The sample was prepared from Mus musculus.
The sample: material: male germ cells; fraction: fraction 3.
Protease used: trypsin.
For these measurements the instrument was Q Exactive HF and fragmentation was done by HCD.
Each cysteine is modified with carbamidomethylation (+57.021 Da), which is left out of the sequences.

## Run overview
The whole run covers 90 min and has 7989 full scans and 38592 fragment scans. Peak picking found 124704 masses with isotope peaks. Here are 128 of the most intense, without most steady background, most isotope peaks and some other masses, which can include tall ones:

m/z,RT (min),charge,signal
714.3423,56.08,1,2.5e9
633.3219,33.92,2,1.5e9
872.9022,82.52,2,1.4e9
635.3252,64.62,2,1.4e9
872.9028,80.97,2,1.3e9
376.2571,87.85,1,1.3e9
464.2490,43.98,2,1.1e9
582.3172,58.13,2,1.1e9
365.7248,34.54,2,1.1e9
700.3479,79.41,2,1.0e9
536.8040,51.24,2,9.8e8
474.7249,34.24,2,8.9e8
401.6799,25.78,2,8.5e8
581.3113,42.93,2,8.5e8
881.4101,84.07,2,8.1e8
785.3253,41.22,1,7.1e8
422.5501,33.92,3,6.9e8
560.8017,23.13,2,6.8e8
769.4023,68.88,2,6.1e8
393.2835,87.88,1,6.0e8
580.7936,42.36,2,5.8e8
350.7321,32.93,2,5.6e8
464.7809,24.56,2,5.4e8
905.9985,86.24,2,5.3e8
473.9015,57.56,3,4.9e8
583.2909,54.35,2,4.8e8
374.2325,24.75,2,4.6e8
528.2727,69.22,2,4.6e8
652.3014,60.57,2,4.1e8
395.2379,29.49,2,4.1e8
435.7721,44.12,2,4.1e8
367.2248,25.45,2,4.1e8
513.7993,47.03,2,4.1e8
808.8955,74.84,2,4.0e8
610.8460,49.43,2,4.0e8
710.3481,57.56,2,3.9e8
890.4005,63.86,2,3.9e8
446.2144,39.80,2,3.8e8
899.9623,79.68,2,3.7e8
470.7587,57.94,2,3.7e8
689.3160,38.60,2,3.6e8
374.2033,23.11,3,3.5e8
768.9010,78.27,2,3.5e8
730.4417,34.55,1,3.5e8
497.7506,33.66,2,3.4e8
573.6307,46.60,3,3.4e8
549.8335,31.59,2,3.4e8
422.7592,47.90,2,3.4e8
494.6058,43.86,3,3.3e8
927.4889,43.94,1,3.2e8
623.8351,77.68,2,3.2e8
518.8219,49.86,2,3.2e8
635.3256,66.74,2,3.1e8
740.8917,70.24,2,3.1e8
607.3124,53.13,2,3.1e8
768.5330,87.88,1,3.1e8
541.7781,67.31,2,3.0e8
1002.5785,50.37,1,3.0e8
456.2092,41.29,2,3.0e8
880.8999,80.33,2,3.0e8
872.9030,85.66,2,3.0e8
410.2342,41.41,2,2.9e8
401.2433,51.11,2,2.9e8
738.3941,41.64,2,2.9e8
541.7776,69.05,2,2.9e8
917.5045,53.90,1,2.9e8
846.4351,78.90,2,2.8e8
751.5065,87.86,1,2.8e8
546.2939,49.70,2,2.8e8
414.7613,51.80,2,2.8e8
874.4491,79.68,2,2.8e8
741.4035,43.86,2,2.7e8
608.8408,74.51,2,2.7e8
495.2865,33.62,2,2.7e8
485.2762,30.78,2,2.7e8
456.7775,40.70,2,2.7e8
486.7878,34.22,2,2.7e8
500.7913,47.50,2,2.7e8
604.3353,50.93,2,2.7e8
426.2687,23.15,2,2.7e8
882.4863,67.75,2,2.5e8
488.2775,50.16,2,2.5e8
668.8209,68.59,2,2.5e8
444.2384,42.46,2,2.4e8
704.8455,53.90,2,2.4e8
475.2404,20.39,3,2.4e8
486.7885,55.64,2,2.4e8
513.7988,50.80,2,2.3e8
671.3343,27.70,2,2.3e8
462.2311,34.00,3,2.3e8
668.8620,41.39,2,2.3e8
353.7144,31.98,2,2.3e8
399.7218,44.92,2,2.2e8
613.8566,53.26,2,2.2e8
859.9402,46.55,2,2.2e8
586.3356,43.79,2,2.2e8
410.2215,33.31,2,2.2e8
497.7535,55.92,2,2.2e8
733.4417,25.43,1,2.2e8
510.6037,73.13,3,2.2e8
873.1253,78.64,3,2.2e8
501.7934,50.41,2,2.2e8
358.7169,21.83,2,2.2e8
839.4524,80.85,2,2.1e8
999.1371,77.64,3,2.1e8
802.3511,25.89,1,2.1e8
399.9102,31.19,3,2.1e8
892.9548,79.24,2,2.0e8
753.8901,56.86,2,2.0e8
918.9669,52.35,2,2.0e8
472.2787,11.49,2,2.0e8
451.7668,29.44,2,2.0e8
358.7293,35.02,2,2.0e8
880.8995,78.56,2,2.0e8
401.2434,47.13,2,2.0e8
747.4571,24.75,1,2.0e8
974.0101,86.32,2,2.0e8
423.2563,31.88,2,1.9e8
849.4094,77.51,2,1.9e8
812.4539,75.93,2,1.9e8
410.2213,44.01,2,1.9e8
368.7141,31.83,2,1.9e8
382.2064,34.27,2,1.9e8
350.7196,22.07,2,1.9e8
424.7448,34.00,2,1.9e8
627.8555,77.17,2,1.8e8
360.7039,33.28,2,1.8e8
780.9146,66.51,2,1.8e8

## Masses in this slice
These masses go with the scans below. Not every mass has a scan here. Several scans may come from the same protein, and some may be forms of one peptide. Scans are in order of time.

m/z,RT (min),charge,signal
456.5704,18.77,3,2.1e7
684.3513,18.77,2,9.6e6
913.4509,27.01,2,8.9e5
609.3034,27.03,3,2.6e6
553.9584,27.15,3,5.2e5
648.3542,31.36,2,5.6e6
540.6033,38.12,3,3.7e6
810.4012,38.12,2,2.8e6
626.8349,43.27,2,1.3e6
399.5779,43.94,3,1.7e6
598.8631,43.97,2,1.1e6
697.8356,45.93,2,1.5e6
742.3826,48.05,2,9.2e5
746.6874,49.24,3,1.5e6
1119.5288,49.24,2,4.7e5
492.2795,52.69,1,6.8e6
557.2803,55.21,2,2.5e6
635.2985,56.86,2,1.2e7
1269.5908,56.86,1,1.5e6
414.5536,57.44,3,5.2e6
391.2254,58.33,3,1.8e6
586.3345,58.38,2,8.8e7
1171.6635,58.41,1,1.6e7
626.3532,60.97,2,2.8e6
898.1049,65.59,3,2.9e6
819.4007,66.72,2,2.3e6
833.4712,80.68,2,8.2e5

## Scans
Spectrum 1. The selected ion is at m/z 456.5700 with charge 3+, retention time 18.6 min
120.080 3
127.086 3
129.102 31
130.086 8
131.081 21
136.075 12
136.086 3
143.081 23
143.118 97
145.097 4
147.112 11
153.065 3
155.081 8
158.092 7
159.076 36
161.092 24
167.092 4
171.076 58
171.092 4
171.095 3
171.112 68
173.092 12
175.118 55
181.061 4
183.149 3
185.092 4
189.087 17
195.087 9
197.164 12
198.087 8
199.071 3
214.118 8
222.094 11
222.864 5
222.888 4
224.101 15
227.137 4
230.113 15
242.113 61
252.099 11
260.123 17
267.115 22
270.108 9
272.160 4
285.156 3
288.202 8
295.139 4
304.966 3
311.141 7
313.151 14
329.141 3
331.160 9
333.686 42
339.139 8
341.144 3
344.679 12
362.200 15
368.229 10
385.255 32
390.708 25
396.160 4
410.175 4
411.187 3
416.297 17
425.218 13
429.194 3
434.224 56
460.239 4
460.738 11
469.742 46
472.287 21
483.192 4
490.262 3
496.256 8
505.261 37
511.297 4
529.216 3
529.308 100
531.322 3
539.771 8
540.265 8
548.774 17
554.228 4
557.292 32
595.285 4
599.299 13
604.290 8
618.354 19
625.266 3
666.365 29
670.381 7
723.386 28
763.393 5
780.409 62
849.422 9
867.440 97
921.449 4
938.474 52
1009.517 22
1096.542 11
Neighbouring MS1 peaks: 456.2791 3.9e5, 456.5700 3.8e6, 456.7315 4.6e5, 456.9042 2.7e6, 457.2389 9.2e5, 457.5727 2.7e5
Fragment annotation: 175.118 (y1 +R); 288.202 (y2 +L); 385.255 (y3 +P); 472.287 (y4 +S); 529.308 (y5 +G); 666.365 (y6 +H); 333.686 (y6++); 723.386 (y7 +G); 362.200 (y7++); 780.409 (y8 +G); 390.708 (y8++); 867.440 (y9 +S); 434.224 (y9++); 938.474 (y10 +A); 469.742 (y10++); 1009.517 (y11 +A); 505.261 (y11++); 1096.542 (y12 +S); 548.774 (y12++); 599.299 (y13++ +T); 171.112 (b2 +VA); 272.160 (b3 +T); 158.092 (y1-NH3); 368.229 (y3-NH3); 511.297 (y5-H2O); 849.422 (y9-H2O); 425.218 (y9-H2O++); 921.449 (y10-NH3); 460.738 (y10-H2O++); 496.256 (y11-H2O++); 539.771 (y12-H2O++); 540.265 (y12-NH3++); 143.118 (a2); 131.081 (SA-CO internal); 143.081 (AA internal); 145.097 (AT-CO internal); 155.081 (AT-H2O internal); 159.076 (SA internal); 161.092 (TS-CO internal); 167.092 (GH-CO internal); 171.076 (TS-H2O internal); 173.092 (AT internal); 185.092 (SP internal); 189.087 (TS internal); 195.087 (GH internal); 224.101 (GSP-H2O internal); 230.113 (SAA internal); 242.113 (GSP internal); 260.123 (ATS internal); 331.160 (ATSA internal); 339.139 (SGGH internal)
Possible peptides: {"VATSAASGGHGSPLR": "99%"}
From: MAP7 domain-containing protein 2 (Map7d2, A2AG50)

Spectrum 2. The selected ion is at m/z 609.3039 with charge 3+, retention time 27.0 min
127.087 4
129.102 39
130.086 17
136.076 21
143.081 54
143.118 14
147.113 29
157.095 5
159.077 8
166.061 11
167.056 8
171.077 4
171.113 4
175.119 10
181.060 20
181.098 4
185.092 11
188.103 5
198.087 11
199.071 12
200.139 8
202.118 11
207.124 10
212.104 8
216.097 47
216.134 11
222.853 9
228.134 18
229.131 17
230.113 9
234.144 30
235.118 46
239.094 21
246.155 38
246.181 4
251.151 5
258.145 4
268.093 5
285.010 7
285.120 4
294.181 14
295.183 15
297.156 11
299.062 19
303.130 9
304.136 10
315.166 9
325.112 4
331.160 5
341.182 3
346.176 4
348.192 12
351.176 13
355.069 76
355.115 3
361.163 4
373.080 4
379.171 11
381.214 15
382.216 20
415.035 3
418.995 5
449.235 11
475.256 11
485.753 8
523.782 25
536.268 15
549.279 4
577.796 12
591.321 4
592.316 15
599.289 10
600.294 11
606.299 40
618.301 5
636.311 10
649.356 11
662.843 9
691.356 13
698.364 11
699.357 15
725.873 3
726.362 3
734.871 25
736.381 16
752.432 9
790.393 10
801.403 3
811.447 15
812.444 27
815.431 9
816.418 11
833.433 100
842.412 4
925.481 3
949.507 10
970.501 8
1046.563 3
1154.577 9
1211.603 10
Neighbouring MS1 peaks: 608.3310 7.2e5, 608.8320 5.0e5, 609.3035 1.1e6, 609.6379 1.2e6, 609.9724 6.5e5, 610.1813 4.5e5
Fragment annotation: 147.113 (y1 +K); 234.144 (y2 +S); 348.192 (y3 +N); 449.235 (y4 +T); 536.268 (y5 +S); 649.356 (y6 +L); 736.381 (y7 +S); 833.433 (y8 +P); 970.501 (y9 +H); 485.753 (y9++); 1154.577 (y11 +PS); 577.796 (y11++); 1211.603 (y12 +G); 606.299 (y12++); 662.843 (y13++ +L); 691.356 (y14++ +G); 734.871 (y15++ +S); 842.412 (y17++ +SQ); 143.081 (b2 +AA); 230.113 (b3 +S); 129.102 (y1-H2O); 130.086 (y1-NH3); 216.134 (y2-H2O); 331.160 (y3-NH3); 815.431 (y8-H2O); 816.418 (y8-NH3); 725.873 (y15-H2O++); 726.362 (y15-NH3++); 790.393 (y16-NH3++); 212.104 (b3-H2O); 202.118 (a3); 228.134 (GLG internal); 258.145 (SGL internal); 285.120 (SQS-H2O internal); 303.130 (SQS internal); 315.166 (SGLG internal); 379.171 (GPSH internal); 600.294 (PSLSTN internal)
Possible peptides: {"AASQSGLGPSHPSLSTNSK": "99%"}
From: BUD13 homolog (Bud13, Q8R149)

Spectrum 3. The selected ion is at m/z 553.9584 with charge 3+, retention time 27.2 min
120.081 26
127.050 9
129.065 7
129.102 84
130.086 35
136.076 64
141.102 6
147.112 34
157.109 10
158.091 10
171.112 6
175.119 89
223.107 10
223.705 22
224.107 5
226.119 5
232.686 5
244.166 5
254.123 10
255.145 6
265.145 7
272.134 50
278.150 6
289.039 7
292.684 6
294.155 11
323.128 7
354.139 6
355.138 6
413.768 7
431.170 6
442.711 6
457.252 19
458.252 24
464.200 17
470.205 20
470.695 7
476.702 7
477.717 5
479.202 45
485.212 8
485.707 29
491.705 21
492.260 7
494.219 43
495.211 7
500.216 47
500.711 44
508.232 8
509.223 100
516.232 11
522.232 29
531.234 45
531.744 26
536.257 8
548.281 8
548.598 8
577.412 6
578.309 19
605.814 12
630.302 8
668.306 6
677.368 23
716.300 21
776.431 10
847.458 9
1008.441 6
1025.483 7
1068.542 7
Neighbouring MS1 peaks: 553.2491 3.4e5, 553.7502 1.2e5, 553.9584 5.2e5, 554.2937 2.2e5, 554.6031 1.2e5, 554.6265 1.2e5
Fragment annotation: 175.119 (y1 +R); 578.309 (y4 +QQF); 677.368 (y5 +V); 776.431 (y6 +V); 272.134 (b2 +RD); 492.260 (b8++); 605.814 (b10++ +VQ); 157.109 (y1-H2O); 158.091 (y1-NH3); 254.123 (b2-H2O); 668.306 (b5-NH3); 548.281 (precursor-NH3+++); 120.081 (imm(F))
Possible peptides: {"RDREQQAVVQQFR": "99%"}
From: tRNA-splicing endonuclease subunit Sen54 (Tsen54, Q8C2A2)

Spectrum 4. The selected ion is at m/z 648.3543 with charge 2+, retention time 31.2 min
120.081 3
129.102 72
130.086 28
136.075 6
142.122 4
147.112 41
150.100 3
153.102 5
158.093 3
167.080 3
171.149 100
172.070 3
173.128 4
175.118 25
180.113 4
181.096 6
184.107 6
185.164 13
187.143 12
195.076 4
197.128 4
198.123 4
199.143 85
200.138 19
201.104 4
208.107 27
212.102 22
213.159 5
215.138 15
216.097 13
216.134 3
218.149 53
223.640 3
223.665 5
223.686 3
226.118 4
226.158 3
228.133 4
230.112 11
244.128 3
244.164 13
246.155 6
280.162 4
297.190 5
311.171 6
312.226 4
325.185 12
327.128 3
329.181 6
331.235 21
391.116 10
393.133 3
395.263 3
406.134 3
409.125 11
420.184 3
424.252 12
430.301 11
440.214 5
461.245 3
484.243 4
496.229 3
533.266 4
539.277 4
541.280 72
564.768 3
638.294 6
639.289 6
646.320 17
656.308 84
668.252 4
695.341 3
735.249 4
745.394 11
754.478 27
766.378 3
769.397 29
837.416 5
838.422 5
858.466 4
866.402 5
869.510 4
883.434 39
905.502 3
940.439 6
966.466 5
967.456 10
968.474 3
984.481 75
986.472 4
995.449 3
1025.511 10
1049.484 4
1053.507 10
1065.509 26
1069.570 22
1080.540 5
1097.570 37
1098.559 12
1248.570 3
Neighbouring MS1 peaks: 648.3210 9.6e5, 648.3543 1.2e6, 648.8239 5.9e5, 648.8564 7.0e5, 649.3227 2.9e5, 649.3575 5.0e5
Fragment annotation: no assignments
Possible peptides: no reliable match

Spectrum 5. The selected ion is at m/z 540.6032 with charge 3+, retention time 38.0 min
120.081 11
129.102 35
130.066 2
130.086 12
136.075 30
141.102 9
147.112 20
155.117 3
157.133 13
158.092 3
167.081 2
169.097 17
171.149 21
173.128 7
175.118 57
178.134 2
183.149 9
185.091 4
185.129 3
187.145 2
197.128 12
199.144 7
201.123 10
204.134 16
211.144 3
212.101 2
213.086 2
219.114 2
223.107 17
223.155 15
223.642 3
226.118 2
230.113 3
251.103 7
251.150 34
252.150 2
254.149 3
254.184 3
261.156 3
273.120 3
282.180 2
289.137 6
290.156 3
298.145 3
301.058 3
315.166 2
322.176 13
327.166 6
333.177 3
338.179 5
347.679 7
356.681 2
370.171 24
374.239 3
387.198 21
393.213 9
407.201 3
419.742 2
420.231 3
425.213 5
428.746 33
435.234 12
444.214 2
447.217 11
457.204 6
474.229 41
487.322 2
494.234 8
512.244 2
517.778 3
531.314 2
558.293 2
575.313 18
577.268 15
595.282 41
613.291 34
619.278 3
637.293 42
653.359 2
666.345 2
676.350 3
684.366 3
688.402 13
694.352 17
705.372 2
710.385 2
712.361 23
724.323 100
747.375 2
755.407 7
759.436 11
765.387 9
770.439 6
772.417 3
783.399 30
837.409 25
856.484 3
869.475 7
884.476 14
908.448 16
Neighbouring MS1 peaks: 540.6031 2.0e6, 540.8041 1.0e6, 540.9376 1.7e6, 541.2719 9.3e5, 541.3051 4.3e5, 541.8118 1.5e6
Fragment annotation: 175.118 (y1 +R); 387.198 (y3 +PD); 474.229 (y4 +S); 637.293 (y5 +Y); 724.323 (y6 +S); 837.409 (y7 +I); 908.448 (y8 +A); 251.150 (b2 +HL); 338.179 (b3 +S); 425.213 (b4 +S); 512.244 (b5 +S); 613.291 (b6 +T); 712.361 (b7 +V); 356.681 (b7++); 783.399 (b8 +A); 158.092 (y1-NH3); 273.120 (y2-NH3); 370.171 (y3-NH3); 457.204 (y4-NH3); 619.278 (y5-H2O); 407.201 (b4-H2O); 494.234 (b5-H2O); 595.282 (b6-H2O); 298.145 (b6-H2O++); 694.352 (b7-H2O); 347.679 (b7-H2O++); 765.387 (b8-H2O); 223.155 (a2); 684.366 (a7); 755.407 (a8); 157.133 (AI-CO internal); 167.081 (SP-H2O internal); 173.128 (LS-CO internal); 185.091 (SP internal); 185.129 (AI internal); 201.123 (LS internal); 213.086 (PD internal); 223.107 (SY-CO internal); 251.103 (SY internal); 136.075 (imm(Y))
Possible peptides: {"HLSSSTVAISYSPDR": "99%"}
From: MAP7 domain-containing protein 2 (Map7d2, A2AG50)

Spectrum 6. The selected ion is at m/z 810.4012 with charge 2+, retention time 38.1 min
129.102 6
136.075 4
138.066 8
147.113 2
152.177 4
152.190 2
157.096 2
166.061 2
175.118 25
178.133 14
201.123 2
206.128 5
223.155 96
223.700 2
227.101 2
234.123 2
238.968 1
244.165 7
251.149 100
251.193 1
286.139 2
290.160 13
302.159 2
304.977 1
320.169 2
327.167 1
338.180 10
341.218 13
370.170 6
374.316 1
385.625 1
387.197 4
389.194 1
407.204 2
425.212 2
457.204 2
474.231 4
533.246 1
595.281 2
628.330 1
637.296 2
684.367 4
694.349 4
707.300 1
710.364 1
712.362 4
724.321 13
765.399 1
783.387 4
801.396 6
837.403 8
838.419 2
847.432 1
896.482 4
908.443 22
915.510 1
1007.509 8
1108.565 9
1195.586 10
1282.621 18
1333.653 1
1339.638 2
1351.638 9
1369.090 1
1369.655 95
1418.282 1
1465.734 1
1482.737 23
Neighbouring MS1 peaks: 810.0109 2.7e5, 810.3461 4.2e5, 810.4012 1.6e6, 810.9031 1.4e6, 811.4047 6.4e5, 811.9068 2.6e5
The same neutral mass as scan 5, in a different charge state and at about the same time. The peaks in common include that scan's b8, y1, y3, y4, y5, y6, y7 and y8.
Fragment annotation: 175.118 (y1 +R); 387.197 (y3 +PD); 474.231 (y4 +S); 637.296 (y5 +Y); 724.321 (y6 +S); 837.403 (y7 +I); 908.443 (y8 +A); 1007.509 (y9 +V); 1108.565 (y10 +T); 1195.586 (y11 +S); 1282.621 (y12 +S); 1369.655 (y13 +S); 1482.737 (y14 +L); 251.149 (b2 +HL); 338.180 (b3 +S); 425.212 (b4 +S); 712.362 (b7 +STV); 783.387 (b8 +A); 896.482 (b9 +I); 370.170 (y3-NH3); 457.204 (y4-NH3); 707.300 (y6-NH3); 1351.638 (y13-H2O); 1465.734 (y14-NH3); 320.169 (b3-H2O); 407.204 (b4-H2O); 595.281 (b6-H2O); 694.349 (b7-H2O); 765.399 (b8-H2O); 223.155 (a2); 684.367 (a7); 801.396 (precursor-H2O++); 201.123 (LS internal); 136.075 (imm(Y))
Possible peptides: {"HLSSSTVAISYSPDR": "99%"}
From: MAP7 domain-containing protein 2 (Map7d2, A2AG50)

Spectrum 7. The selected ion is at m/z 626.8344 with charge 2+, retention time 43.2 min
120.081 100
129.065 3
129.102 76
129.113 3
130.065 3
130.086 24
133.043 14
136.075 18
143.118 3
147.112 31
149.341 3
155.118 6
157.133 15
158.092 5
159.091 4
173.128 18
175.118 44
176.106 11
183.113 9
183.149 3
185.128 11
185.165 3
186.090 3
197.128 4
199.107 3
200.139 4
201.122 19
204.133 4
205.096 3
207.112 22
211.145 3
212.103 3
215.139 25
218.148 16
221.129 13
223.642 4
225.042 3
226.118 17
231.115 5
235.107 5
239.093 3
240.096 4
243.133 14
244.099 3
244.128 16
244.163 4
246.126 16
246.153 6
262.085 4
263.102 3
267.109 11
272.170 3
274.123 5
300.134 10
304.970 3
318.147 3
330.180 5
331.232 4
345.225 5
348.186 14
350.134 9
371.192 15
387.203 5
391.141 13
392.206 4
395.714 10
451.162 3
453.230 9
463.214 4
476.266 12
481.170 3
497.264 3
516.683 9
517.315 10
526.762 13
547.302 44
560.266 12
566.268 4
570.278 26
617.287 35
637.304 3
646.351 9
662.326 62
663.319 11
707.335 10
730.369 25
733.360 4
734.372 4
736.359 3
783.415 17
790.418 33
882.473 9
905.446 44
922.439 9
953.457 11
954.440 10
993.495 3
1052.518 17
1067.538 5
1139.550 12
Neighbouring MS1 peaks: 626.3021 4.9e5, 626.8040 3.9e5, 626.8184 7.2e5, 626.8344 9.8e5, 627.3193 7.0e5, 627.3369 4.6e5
Fragment annotation: 147.112 (y1 +K); 218.148 (y2 +A); 331.232 (y3 +L); 517.315 (y4 +W); 646.351 (y5 +E); 783.415 (y6 +H); 392.206 (y6++); 882.473 (y7 +V); 243.133 (b2 +LE); 371.192 (b3 +Q); 736.359 (b6 +VHE); 922.439 (b7 +W); 129.102 (y1-H2O); 130.086 (y1-NH3); 200.139 (y2-H2O); 201.122 (y2-NH3); 497.264 (y8-NH3++); 453.230 (b4-NH3); 215.139 (a2); 159.091 (imm(W))
Possible peptides: {"LEQVHEWLAK": "99%"}
From: NFX1-type zinc finger-containing protein 1 (Znfx1, Q8R151)

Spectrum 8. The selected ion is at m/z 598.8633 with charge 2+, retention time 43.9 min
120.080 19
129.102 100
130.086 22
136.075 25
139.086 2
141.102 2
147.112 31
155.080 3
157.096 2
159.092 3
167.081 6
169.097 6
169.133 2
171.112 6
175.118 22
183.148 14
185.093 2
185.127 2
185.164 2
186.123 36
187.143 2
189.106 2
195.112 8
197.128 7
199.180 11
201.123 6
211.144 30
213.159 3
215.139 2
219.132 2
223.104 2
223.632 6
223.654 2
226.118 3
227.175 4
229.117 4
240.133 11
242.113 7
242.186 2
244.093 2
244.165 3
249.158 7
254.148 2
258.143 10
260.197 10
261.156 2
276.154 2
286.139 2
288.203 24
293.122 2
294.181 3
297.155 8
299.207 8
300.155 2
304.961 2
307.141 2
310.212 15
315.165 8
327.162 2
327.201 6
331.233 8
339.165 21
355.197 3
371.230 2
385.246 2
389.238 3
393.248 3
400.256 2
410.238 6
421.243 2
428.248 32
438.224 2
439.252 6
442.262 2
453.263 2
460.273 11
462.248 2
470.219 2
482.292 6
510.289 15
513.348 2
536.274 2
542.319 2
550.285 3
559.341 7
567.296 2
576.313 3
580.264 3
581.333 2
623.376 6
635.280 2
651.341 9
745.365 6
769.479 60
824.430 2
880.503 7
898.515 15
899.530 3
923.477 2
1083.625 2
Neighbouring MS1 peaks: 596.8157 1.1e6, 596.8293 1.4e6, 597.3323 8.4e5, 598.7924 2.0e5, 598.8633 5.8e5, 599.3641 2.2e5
Fragment annotation: 147.112 (y1 +K); 260.197 (y2 +L); 331.233 (y3 +A); 460.273 (y4 +E); 559.341 (y5 +V); 769.479 (y7 +PL); 385.246 (y7++); 898.515 (y8 +E); 1083.625 (y10 +GK); 542.319 (y10++); 171.112 (b2 +LG); 299.207 (b3 +K); 428.248 (b4 +E); 129.102 (y1-H2O); 130.086 (y1-NH3); 242.186 (y2-H2O); 442.262 (y4-H2O); 880.503 (y8-H2O); 410.238 (b4-H2O); 254.148 (b5-H2O++); 400.256 (a4); 297.155 (GKE-H2O internal); 300.155 (VEA internal); 310.212 (PLV internal); 315.165 (GKE internal); 355.197 (KEP internal); 439.252 (EPLV internal); 510.289 (PLVEA internal); 623.376 (PLVEAL internal)
Possible peptides: {"LGKEPLVEALK": "99%"}
From: Testis-expressed protein 2 (Tex2, Q6ZPJ0)

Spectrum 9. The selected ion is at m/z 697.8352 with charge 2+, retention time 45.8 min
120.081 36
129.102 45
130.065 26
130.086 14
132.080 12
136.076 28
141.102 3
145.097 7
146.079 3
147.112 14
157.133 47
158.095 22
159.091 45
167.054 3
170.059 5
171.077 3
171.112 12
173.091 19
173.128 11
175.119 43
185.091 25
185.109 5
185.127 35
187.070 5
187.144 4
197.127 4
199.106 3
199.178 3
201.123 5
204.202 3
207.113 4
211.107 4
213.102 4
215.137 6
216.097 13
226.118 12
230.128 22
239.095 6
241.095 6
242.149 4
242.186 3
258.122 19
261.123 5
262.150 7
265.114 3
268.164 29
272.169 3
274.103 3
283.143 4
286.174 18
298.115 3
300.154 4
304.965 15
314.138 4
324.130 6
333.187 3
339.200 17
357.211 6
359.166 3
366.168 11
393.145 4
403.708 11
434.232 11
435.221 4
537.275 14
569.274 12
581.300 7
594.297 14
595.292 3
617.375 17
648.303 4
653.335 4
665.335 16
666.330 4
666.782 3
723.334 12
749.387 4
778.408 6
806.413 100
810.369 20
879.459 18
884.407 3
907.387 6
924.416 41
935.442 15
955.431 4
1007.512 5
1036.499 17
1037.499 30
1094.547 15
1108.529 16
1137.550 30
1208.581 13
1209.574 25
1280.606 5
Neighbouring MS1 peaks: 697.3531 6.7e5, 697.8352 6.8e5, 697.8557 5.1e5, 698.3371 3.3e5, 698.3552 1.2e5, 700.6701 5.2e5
Fragment annotation: 175.119 (y1 +R); 262.150 (y2 +S); 333.187 (y3 +A); 434.232 (y4 +T); 581.300 (y5 +F); 806.413 (y7 +PQ); 403.708 (y7++); 935.442 (y8 +E); 1036.499 (y9 +T); 1137.550 (y10 +T); 569.274 (y10++); 1208.581 (y11 +A); 258.122 (b2 +WA); 359.166 (b3 +T); 158.095 (y1-NH3); 230.128 (a2); 120.081 (imm(F)); 159.091 (imm(W))
Possible peptides: {"WATTEPQFTASR": "99%"}
From: 5-cytosine rRNA methyltransferase NSUN4 (Nsun4, Q9CZ57)

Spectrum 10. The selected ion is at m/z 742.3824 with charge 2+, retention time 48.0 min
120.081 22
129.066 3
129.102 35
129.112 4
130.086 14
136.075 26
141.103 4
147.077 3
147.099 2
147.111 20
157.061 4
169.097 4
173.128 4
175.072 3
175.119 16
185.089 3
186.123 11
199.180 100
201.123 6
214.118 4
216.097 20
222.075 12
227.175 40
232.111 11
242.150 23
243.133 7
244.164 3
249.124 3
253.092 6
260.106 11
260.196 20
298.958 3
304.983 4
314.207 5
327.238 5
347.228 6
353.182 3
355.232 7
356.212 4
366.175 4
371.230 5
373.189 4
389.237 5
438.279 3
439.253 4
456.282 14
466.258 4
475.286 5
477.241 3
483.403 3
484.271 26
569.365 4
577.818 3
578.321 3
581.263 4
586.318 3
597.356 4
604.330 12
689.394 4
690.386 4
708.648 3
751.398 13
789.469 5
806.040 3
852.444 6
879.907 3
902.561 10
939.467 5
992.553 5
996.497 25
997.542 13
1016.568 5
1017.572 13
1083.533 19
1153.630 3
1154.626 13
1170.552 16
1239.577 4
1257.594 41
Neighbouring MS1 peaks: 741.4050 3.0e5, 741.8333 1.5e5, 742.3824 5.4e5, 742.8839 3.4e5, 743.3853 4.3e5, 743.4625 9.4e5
Fragment annotation: 147.111 (y1 +K); 260.196 (y2 +I); 347.228 (y3 +S); 475.286 (y4 +Q); 604.330 (y5 +E); 751.398 (y6 +F); 852.444 (y7 +T); 996.497 (y9 +GS); 1083.533 (y10 +S); 1170.552 (y11 +S); 1257.594 (y12 +S); 227.175 (b2 +LL); 314.207 (b3 +S); 129.102 (y1-H2O); 130.086 (y1-NH3); 586.318 (y5-H2O); 1239.577 (y12-H2O); 199.180 (a2); 147.077 (SS-CO internal); 157.061 (SS-H2O internal); 173.128 (LS-CO internal); 175.072 (SS internal); 201.123 (LS internal); 216.097 (QS internal); 249.124 (TF internal); 120.081 (imm(F))
Possible peptides: {"LLSSSGSTFEQSIK": "99%"}
From: Meckelin (Tmem67, Q8BR76)

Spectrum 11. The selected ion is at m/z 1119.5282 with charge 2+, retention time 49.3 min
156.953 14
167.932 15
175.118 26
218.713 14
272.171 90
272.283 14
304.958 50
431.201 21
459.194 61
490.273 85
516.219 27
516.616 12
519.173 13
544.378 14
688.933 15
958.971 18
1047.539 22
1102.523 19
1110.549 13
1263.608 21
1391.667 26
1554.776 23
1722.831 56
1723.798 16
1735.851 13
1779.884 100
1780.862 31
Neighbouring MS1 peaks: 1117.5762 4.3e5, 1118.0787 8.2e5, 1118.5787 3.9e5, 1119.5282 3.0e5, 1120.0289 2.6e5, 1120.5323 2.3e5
Fragment annotation: 175.118 (y1 +R); 490.273 (y4 +PFA); 1047.539 (y10); 1263.608 (y12 +TD); 1391.667 (y13 +Q); 1554.776 (y14 +Y); 1722.831 (y16 +PA); 1779.884 (y17 +G); 958.971 (y18++ +H); 459.194 (b4); 516.219 (b5 +G); 431.201 (a4); 1110.549 (precursor-H2O++)
Possible peptides: {"TGYHGPAYQTDTSAAQVPFAR": "90%"}
From: Scm-like with four mbt domains 2 (Sfmbt2, Q3UH63)

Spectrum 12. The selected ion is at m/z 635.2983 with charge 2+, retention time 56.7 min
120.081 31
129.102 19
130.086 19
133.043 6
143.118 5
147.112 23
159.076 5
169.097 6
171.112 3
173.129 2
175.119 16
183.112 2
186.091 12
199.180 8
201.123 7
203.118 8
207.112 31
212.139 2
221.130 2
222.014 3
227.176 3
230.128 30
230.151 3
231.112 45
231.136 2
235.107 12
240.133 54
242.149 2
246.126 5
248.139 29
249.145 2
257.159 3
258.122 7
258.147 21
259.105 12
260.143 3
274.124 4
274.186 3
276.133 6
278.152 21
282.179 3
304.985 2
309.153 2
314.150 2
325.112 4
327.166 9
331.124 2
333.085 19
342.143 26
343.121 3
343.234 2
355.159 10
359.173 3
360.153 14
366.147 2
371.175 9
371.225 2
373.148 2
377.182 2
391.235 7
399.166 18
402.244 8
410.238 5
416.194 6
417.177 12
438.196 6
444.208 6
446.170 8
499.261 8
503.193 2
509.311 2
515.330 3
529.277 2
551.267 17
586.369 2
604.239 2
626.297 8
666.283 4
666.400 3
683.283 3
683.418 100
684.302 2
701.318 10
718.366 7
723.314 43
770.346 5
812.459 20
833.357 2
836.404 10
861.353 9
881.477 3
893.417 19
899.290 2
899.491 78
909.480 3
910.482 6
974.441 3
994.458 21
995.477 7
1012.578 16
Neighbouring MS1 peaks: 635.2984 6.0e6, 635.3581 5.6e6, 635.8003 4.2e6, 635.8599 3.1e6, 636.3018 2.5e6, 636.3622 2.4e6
Fragment annotation: 147.112 (y1 +K); 278.152 (y2 +M); 391.235 (y3 +I); 551.267 (y4 +C); 723.314 (y6 +GD); 836.404 (y7 +L); 893.417 (y8 +G); 994.458 (y9 +T); 276.133 (b2 +QF); 377.182 (b3 +T); 129.102 (y1-H2O); 130.086 (y1-NH3); 260.143 (y2-H2O); 258.122 (b2-H2O); 259.105 (b2-NH3); 359.173 (b3-H2O); 360.153 (b3-NH3); 416.194 (b4-H2O); 417.177 (b4-NH3); 529.277 (b5-H2O); 701.318 (b7-H2O); 861.353 (b8-H2O); 974.441 (b9-H2O); 248.139 (a2); 626.297 (precursor-H2O++); 333.085 (GDC internal); 446.170 (LGDC internal); 120.081 (imm(F)); 133.043 (imm(C(cam)))
Possible peptides: {"QFTGLGDCIMK": "99%"}
From: ADP/ATP translocase 4 (Slc25a31, Q3V132)
Probable second peptide in the scan: GSLLSEPAIQVR/2 at m/z 635.36, with 175.119 (y1); 274.186 (y2); 371.225 (b4); 402.244 (y3); 515.330 (y4); 586.369 (y5); 683.418 (y6); 812.459 (y7); 899.491 (y8); 1012.578 (y9)

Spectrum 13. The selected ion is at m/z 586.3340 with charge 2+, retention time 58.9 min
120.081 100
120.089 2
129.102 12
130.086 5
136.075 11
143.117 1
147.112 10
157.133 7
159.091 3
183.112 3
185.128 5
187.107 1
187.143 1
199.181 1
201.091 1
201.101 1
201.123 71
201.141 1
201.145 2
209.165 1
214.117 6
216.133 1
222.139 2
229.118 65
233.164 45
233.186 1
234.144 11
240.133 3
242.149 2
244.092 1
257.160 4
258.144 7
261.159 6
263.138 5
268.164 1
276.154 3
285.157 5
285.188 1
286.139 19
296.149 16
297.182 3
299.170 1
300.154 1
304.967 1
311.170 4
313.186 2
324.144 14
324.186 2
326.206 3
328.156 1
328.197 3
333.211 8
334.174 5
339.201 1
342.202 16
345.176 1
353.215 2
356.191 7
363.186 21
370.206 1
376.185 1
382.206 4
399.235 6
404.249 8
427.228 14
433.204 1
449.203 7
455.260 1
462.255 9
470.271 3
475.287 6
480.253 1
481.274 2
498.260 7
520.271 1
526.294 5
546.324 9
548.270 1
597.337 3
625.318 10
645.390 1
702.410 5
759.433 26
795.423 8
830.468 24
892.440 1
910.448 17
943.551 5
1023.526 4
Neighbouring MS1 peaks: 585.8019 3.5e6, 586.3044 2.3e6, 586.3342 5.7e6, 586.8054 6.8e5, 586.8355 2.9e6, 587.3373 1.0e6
Fragment annotation: 147.112 (y1 +K); 234.144 (y2 +S); 333.211 (y3 +V); 404.249 (y4 +A); 475.287 (y5 +A); 546.324 (y6 +A); 645.390 (y7 +V); 702.410 (y8 +G); 759.433 (y9 +G); 830.468 (y10 +A); 943.551 (y11 +L); 229.118 (b2 +DL); 342.202 (b3 +L); 129.102 (y1-H2O); 130.086 (y1-NH3); 216.133 (y2-H2O); 324.186 (b3-H2O); 201.123 (a2); 214.117 (GGV internal); 240.133 (AVS-H2O internal); 242.149 (LAG internal); 258.144 (AVS internal); 285.157 (AGGV internal); 299.170 (LAGG internal); 313.186 (VAAA internal)
Possible peptides: {"DLLAGGVAAAVSK": "99%"}
From: ADP/ATP translocase 4 (Slc25a31, Q3V132)

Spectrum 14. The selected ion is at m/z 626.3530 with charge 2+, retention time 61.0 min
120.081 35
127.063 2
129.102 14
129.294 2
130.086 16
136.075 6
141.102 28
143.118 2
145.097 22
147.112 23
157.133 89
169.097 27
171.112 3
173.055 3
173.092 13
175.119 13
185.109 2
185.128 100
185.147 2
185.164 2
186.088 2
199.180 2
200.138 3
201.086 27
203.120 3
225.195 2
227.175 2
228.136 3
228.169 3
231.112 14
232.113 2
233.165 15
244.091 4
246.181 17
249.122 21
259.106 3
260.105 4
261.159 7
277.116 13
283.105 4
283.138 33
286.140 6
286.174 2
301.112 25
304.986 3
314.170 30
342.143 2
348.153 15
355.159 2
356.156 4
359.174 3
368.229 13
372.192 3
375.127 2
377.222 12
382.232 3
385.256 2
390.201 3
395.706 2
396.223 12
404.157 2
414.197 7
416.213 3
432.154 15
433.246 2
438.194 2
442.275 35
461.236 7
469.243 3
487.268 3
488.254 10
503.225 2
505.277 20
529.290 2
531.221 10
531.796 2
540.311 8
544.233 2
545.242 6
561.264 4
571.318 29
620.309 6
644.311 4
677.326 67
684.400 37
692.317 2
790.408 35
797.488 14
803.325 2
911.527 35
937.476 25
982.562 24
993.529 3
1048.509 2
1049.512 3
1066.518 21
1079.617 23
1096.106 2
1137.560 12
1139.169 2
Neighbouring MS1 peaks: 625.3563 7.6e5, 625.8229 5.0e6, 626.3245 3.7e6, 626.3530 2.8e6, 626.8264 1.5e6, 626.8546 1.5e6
Fragment annotation: 175.119 (y1 +R); 385.256 (y3 +PL); 442.275 (y4 +G); 571.318 (y5 +E); 684.400 (y6 +L); 797.488 (y7 +L); 911.527 (y8 +N); 982.562 (y9 +A); 1079.617 (y10 +P); 540.311 (y10++); 173.092 (b2 +TA); 368.229 (y3-NH3); 531.796 (y10-NH3++); 438.194 (b5-NH3); 145.097 (a2); 283.138 (PAN internal); 396.223 (PANL internal)
Possible peptides: {"TAPANLLEGPLR": "99%"}
From: Scm-like with four mbt domains 2 (Sfmbt2, Q3UH63)
Probable second peptide in the scan: LAEFLGDQMVK/2 at m/z 625.82, with 147.112 (y1); 185.128 (b2); 246.181 (y2); 314.170 (b3); 377.222 (y3); 461.236 (b4); 505.277 (y4); 620.309 (y5); 677.326 (y6); 790.408 (y7); 937.476 (y8); 1066.518 (y9); 1137.560 (y10)

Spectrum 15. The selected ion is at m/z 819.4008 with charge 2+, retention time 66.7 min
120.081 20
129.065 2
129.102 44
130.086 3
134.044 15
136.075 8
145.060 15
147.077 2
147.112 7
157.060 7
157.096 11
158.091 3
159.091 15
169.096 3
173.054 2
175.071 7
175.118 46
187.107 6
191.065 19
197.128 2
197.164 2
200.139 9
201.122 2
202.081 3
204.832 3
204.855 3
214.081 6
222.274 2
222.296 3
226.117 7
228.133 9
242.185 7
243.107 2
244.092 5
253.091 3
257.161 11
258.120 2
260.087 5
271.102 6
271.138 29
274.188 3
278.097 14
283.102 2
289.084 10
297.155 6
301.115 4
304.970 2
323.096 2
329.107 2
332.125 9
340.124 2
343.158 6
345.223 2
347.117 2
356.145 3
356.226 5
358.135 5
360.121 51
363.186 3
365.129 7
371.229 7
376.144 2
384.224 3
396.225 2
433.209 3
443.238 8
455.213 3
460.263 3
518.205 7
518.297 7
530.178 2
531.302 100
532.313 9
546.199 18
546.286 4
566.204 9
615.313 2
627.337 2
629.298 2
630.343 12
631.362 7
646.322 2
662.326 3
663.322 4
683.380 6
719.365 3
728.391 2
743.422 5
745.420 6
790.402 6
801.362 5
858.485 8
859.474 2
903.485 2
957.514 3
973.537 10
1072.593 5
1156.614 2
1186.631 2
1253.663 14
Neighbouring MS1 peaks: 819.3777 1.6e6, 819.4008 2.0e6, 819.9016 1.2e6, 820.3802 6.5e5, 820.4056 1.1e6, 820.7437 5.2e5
Fragment annotation: 134.044 (y1 +D); 191.065 (y2 +G); 278.097 (y3 +S); 365.129 (y4 +S); 566.204 (y7 +GGS); 242.185 (b2 +IK); 371.229 (b3 +E); 518.297 (b4 +F); 745.420 (b6 +LN); 973.537 (b8 +ID); 1072.593 (b9 +V); 1186.631 (b11 +GG); 173.054 (y2-H2O); 260.087 (y3-H2O); 347.117 (y4-H2O); 728.391 (b6-NH3); 120.081 (imm(F))
Possible peptides: {"IKEFLNIDVGGSSSGD": "99%"}
From: ADP/ATP translocase 4 (Slc25a31, Q3V132)
Probable second peptide in the scan: GVNLPGAAVDLPAVSEK/2 at m/z 818.95, with 147.112 (y1); 157.096 (b2); 271.138 (b3); 363.186 (y3); 384.224 (b4); 630.343 (y6); 743.422 (y7); 957.514 (y9); 1156.614 (y12); 1253.663 (y13)

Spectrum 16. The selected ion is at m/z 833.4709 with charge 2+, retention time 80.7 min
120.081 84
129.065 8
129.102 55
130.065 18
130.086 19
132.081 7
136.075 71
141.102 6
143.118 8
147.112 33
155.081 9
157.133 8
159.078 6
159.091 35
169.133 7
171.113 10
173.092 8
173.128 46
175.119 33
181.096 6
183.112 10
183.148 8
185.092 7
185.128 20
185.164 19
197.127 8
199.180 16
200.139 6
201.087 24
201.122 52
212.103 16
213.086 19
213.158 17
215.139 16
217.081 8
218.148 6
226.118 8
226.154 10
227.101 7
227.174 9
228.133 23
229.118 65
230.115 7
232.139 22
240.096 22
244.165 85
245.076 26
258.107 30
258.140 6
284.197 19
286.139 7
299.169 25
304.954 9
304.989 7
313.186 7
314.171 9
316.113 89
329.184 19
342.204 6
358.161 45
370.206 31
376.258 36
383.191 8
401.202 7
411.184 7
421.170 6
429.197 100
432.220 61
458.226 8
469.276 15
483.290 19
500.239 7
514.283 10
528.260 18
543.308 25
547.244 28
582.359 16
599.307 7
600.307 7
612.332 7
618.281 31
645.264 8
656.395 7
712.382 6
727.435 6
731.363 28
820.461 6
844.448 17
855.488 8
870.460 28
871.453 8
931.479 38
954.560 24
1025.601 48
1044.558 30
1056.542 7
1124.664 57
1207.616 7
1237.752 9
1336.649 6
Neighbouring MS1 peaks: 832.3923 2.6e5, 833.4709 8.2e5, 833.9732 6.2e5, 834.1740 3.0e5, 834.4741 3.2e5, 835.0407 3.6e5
Fragment annotation: 147.112 (y1 +K); 244.165 (y2 +P); 543.308 (y5 +IAD); 656.395 (y6 +I); 727.435 (y7 +A); 855.488 (y8 +Q); 954.560 (y9 +V); 1025.601 (y10 +A); 1124.664 (y11 +V); 1237.752 (y12 +I); 229.118 (b2 +IN(+0.98)); 358.161 (b3 +E); 429.197 (b4 +A); 712.382 (b7 +IVA); 129.102 (y1-H2O); 130.086 (y1-NH3); 226.154 (y2-H2O); 469.276 (y9-NH3++); 411.184 (b4-H2O); 201.122 (a2); 401.202 (a4); 284.197 (AIV internal); 299.169 (AVQ internal); 313.186 (QAI internal); 314.171 (EAI internal); 316.113 (N(+0.98)EA internal); 370.206 (AVQA internal)
Possible peptides: {"IN(+0.98)EAIVAVQAIIADPK": "98%"}
From: RNA transcription, translation and transport factor protein (RTRAF, Q9CQE8)

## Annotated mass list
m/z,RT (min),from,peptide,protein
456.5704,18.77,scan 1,VATSAASGGHGSPLR,Map7d2
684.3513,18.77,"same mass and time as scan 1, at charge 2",VATSAASGGHGSPLR,Map7d2
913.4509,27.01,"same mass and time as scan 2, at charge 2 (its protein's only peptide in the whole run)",AASQSGLGPSHPSLSTNSK,Bud13 (rests on one peptide)
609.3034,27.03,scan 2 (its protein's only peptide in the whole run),AASQSGLGPSHPSLSTNSK,Bud13 (rests on one peptide)
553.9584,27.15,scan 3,RDREQQAVVQQFR,Tsen54
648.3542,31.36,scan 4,unassigned,-
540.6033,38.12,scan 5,HLSSSTVAISYSPDR,Map7d2
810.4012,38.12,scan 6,HLSSSTVAISYSPDR,Map7d2
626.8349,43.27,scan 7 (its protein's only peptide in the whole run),LEQVHEWLAK,Znfx1 (rests on one peptide)
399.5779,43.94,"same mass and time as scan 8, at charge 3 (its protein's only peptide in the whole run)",LGKEPLVEALK,Tex2 (rests on one peptide)
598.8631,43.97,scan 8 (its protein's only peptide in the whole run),LGKEPLVEALK,Tex2 (rests on one peptide)
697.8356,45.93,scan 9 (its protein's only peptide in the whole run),WATTEPQFTASR,Nsun4 (rests on one peptide)
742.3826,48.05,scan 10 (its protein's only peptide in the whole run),LLSSSGSTFEQSIK,Tmem67 (rests on one peptide)
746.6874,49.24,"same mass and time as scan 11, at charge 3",TGYHGPAYQTDTSAAQVPFAR,Sfmbt2
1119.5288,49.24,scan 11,TGYHGPAYQTDTSAAQVPFAR,Sfmbt2
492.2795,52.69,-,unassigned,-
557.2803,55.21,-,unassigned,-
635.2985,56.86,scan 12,QFTGLGDCIMK,Slc25a31
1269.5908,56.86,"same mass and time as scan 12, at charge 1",QFTGLGDCIMK,Slc25a31
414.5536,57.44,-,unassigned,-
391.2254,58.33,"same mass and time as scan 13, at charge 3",DLLAGGVAAAVSK,Slc25a31
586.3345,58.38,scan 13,DLLAGGVAAAVSK,Slc25a31
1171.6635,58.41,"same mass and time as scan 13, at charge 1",DLLAGGVAAAVSK,Slc25a31
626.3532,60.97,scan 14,TAPANLLEGPLR,Sfmbt2
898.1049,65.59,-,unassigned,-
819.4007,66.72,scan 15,IKEFLNIDVGGSSSGD,Slc25a31
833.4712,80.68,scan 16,IN(+0.98)EAIVAVQAIIADPK,RTRAF

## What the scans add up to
- Scans 1, 5 and 6: 2 peptides of MAP7 domain-containing protein 2 (Map7d2, A2AG50). These scans cover residues 237-251 and 304-318 of its 781 residues.
- Scans 11 and 14: 2 peptides of Scm-like with four mbt domains 2 (Sfmbt2, Q3UH63). These scans cover residues 166-177 and 817-837 of its 975 residues.
- Scans 12, 13 and 15: 3 peptides of ADP/ATP translocase 4 (Slc25a31, Q3V132). These scans cover residues 24-36, 166-176 and 305-320 of its 320 residues.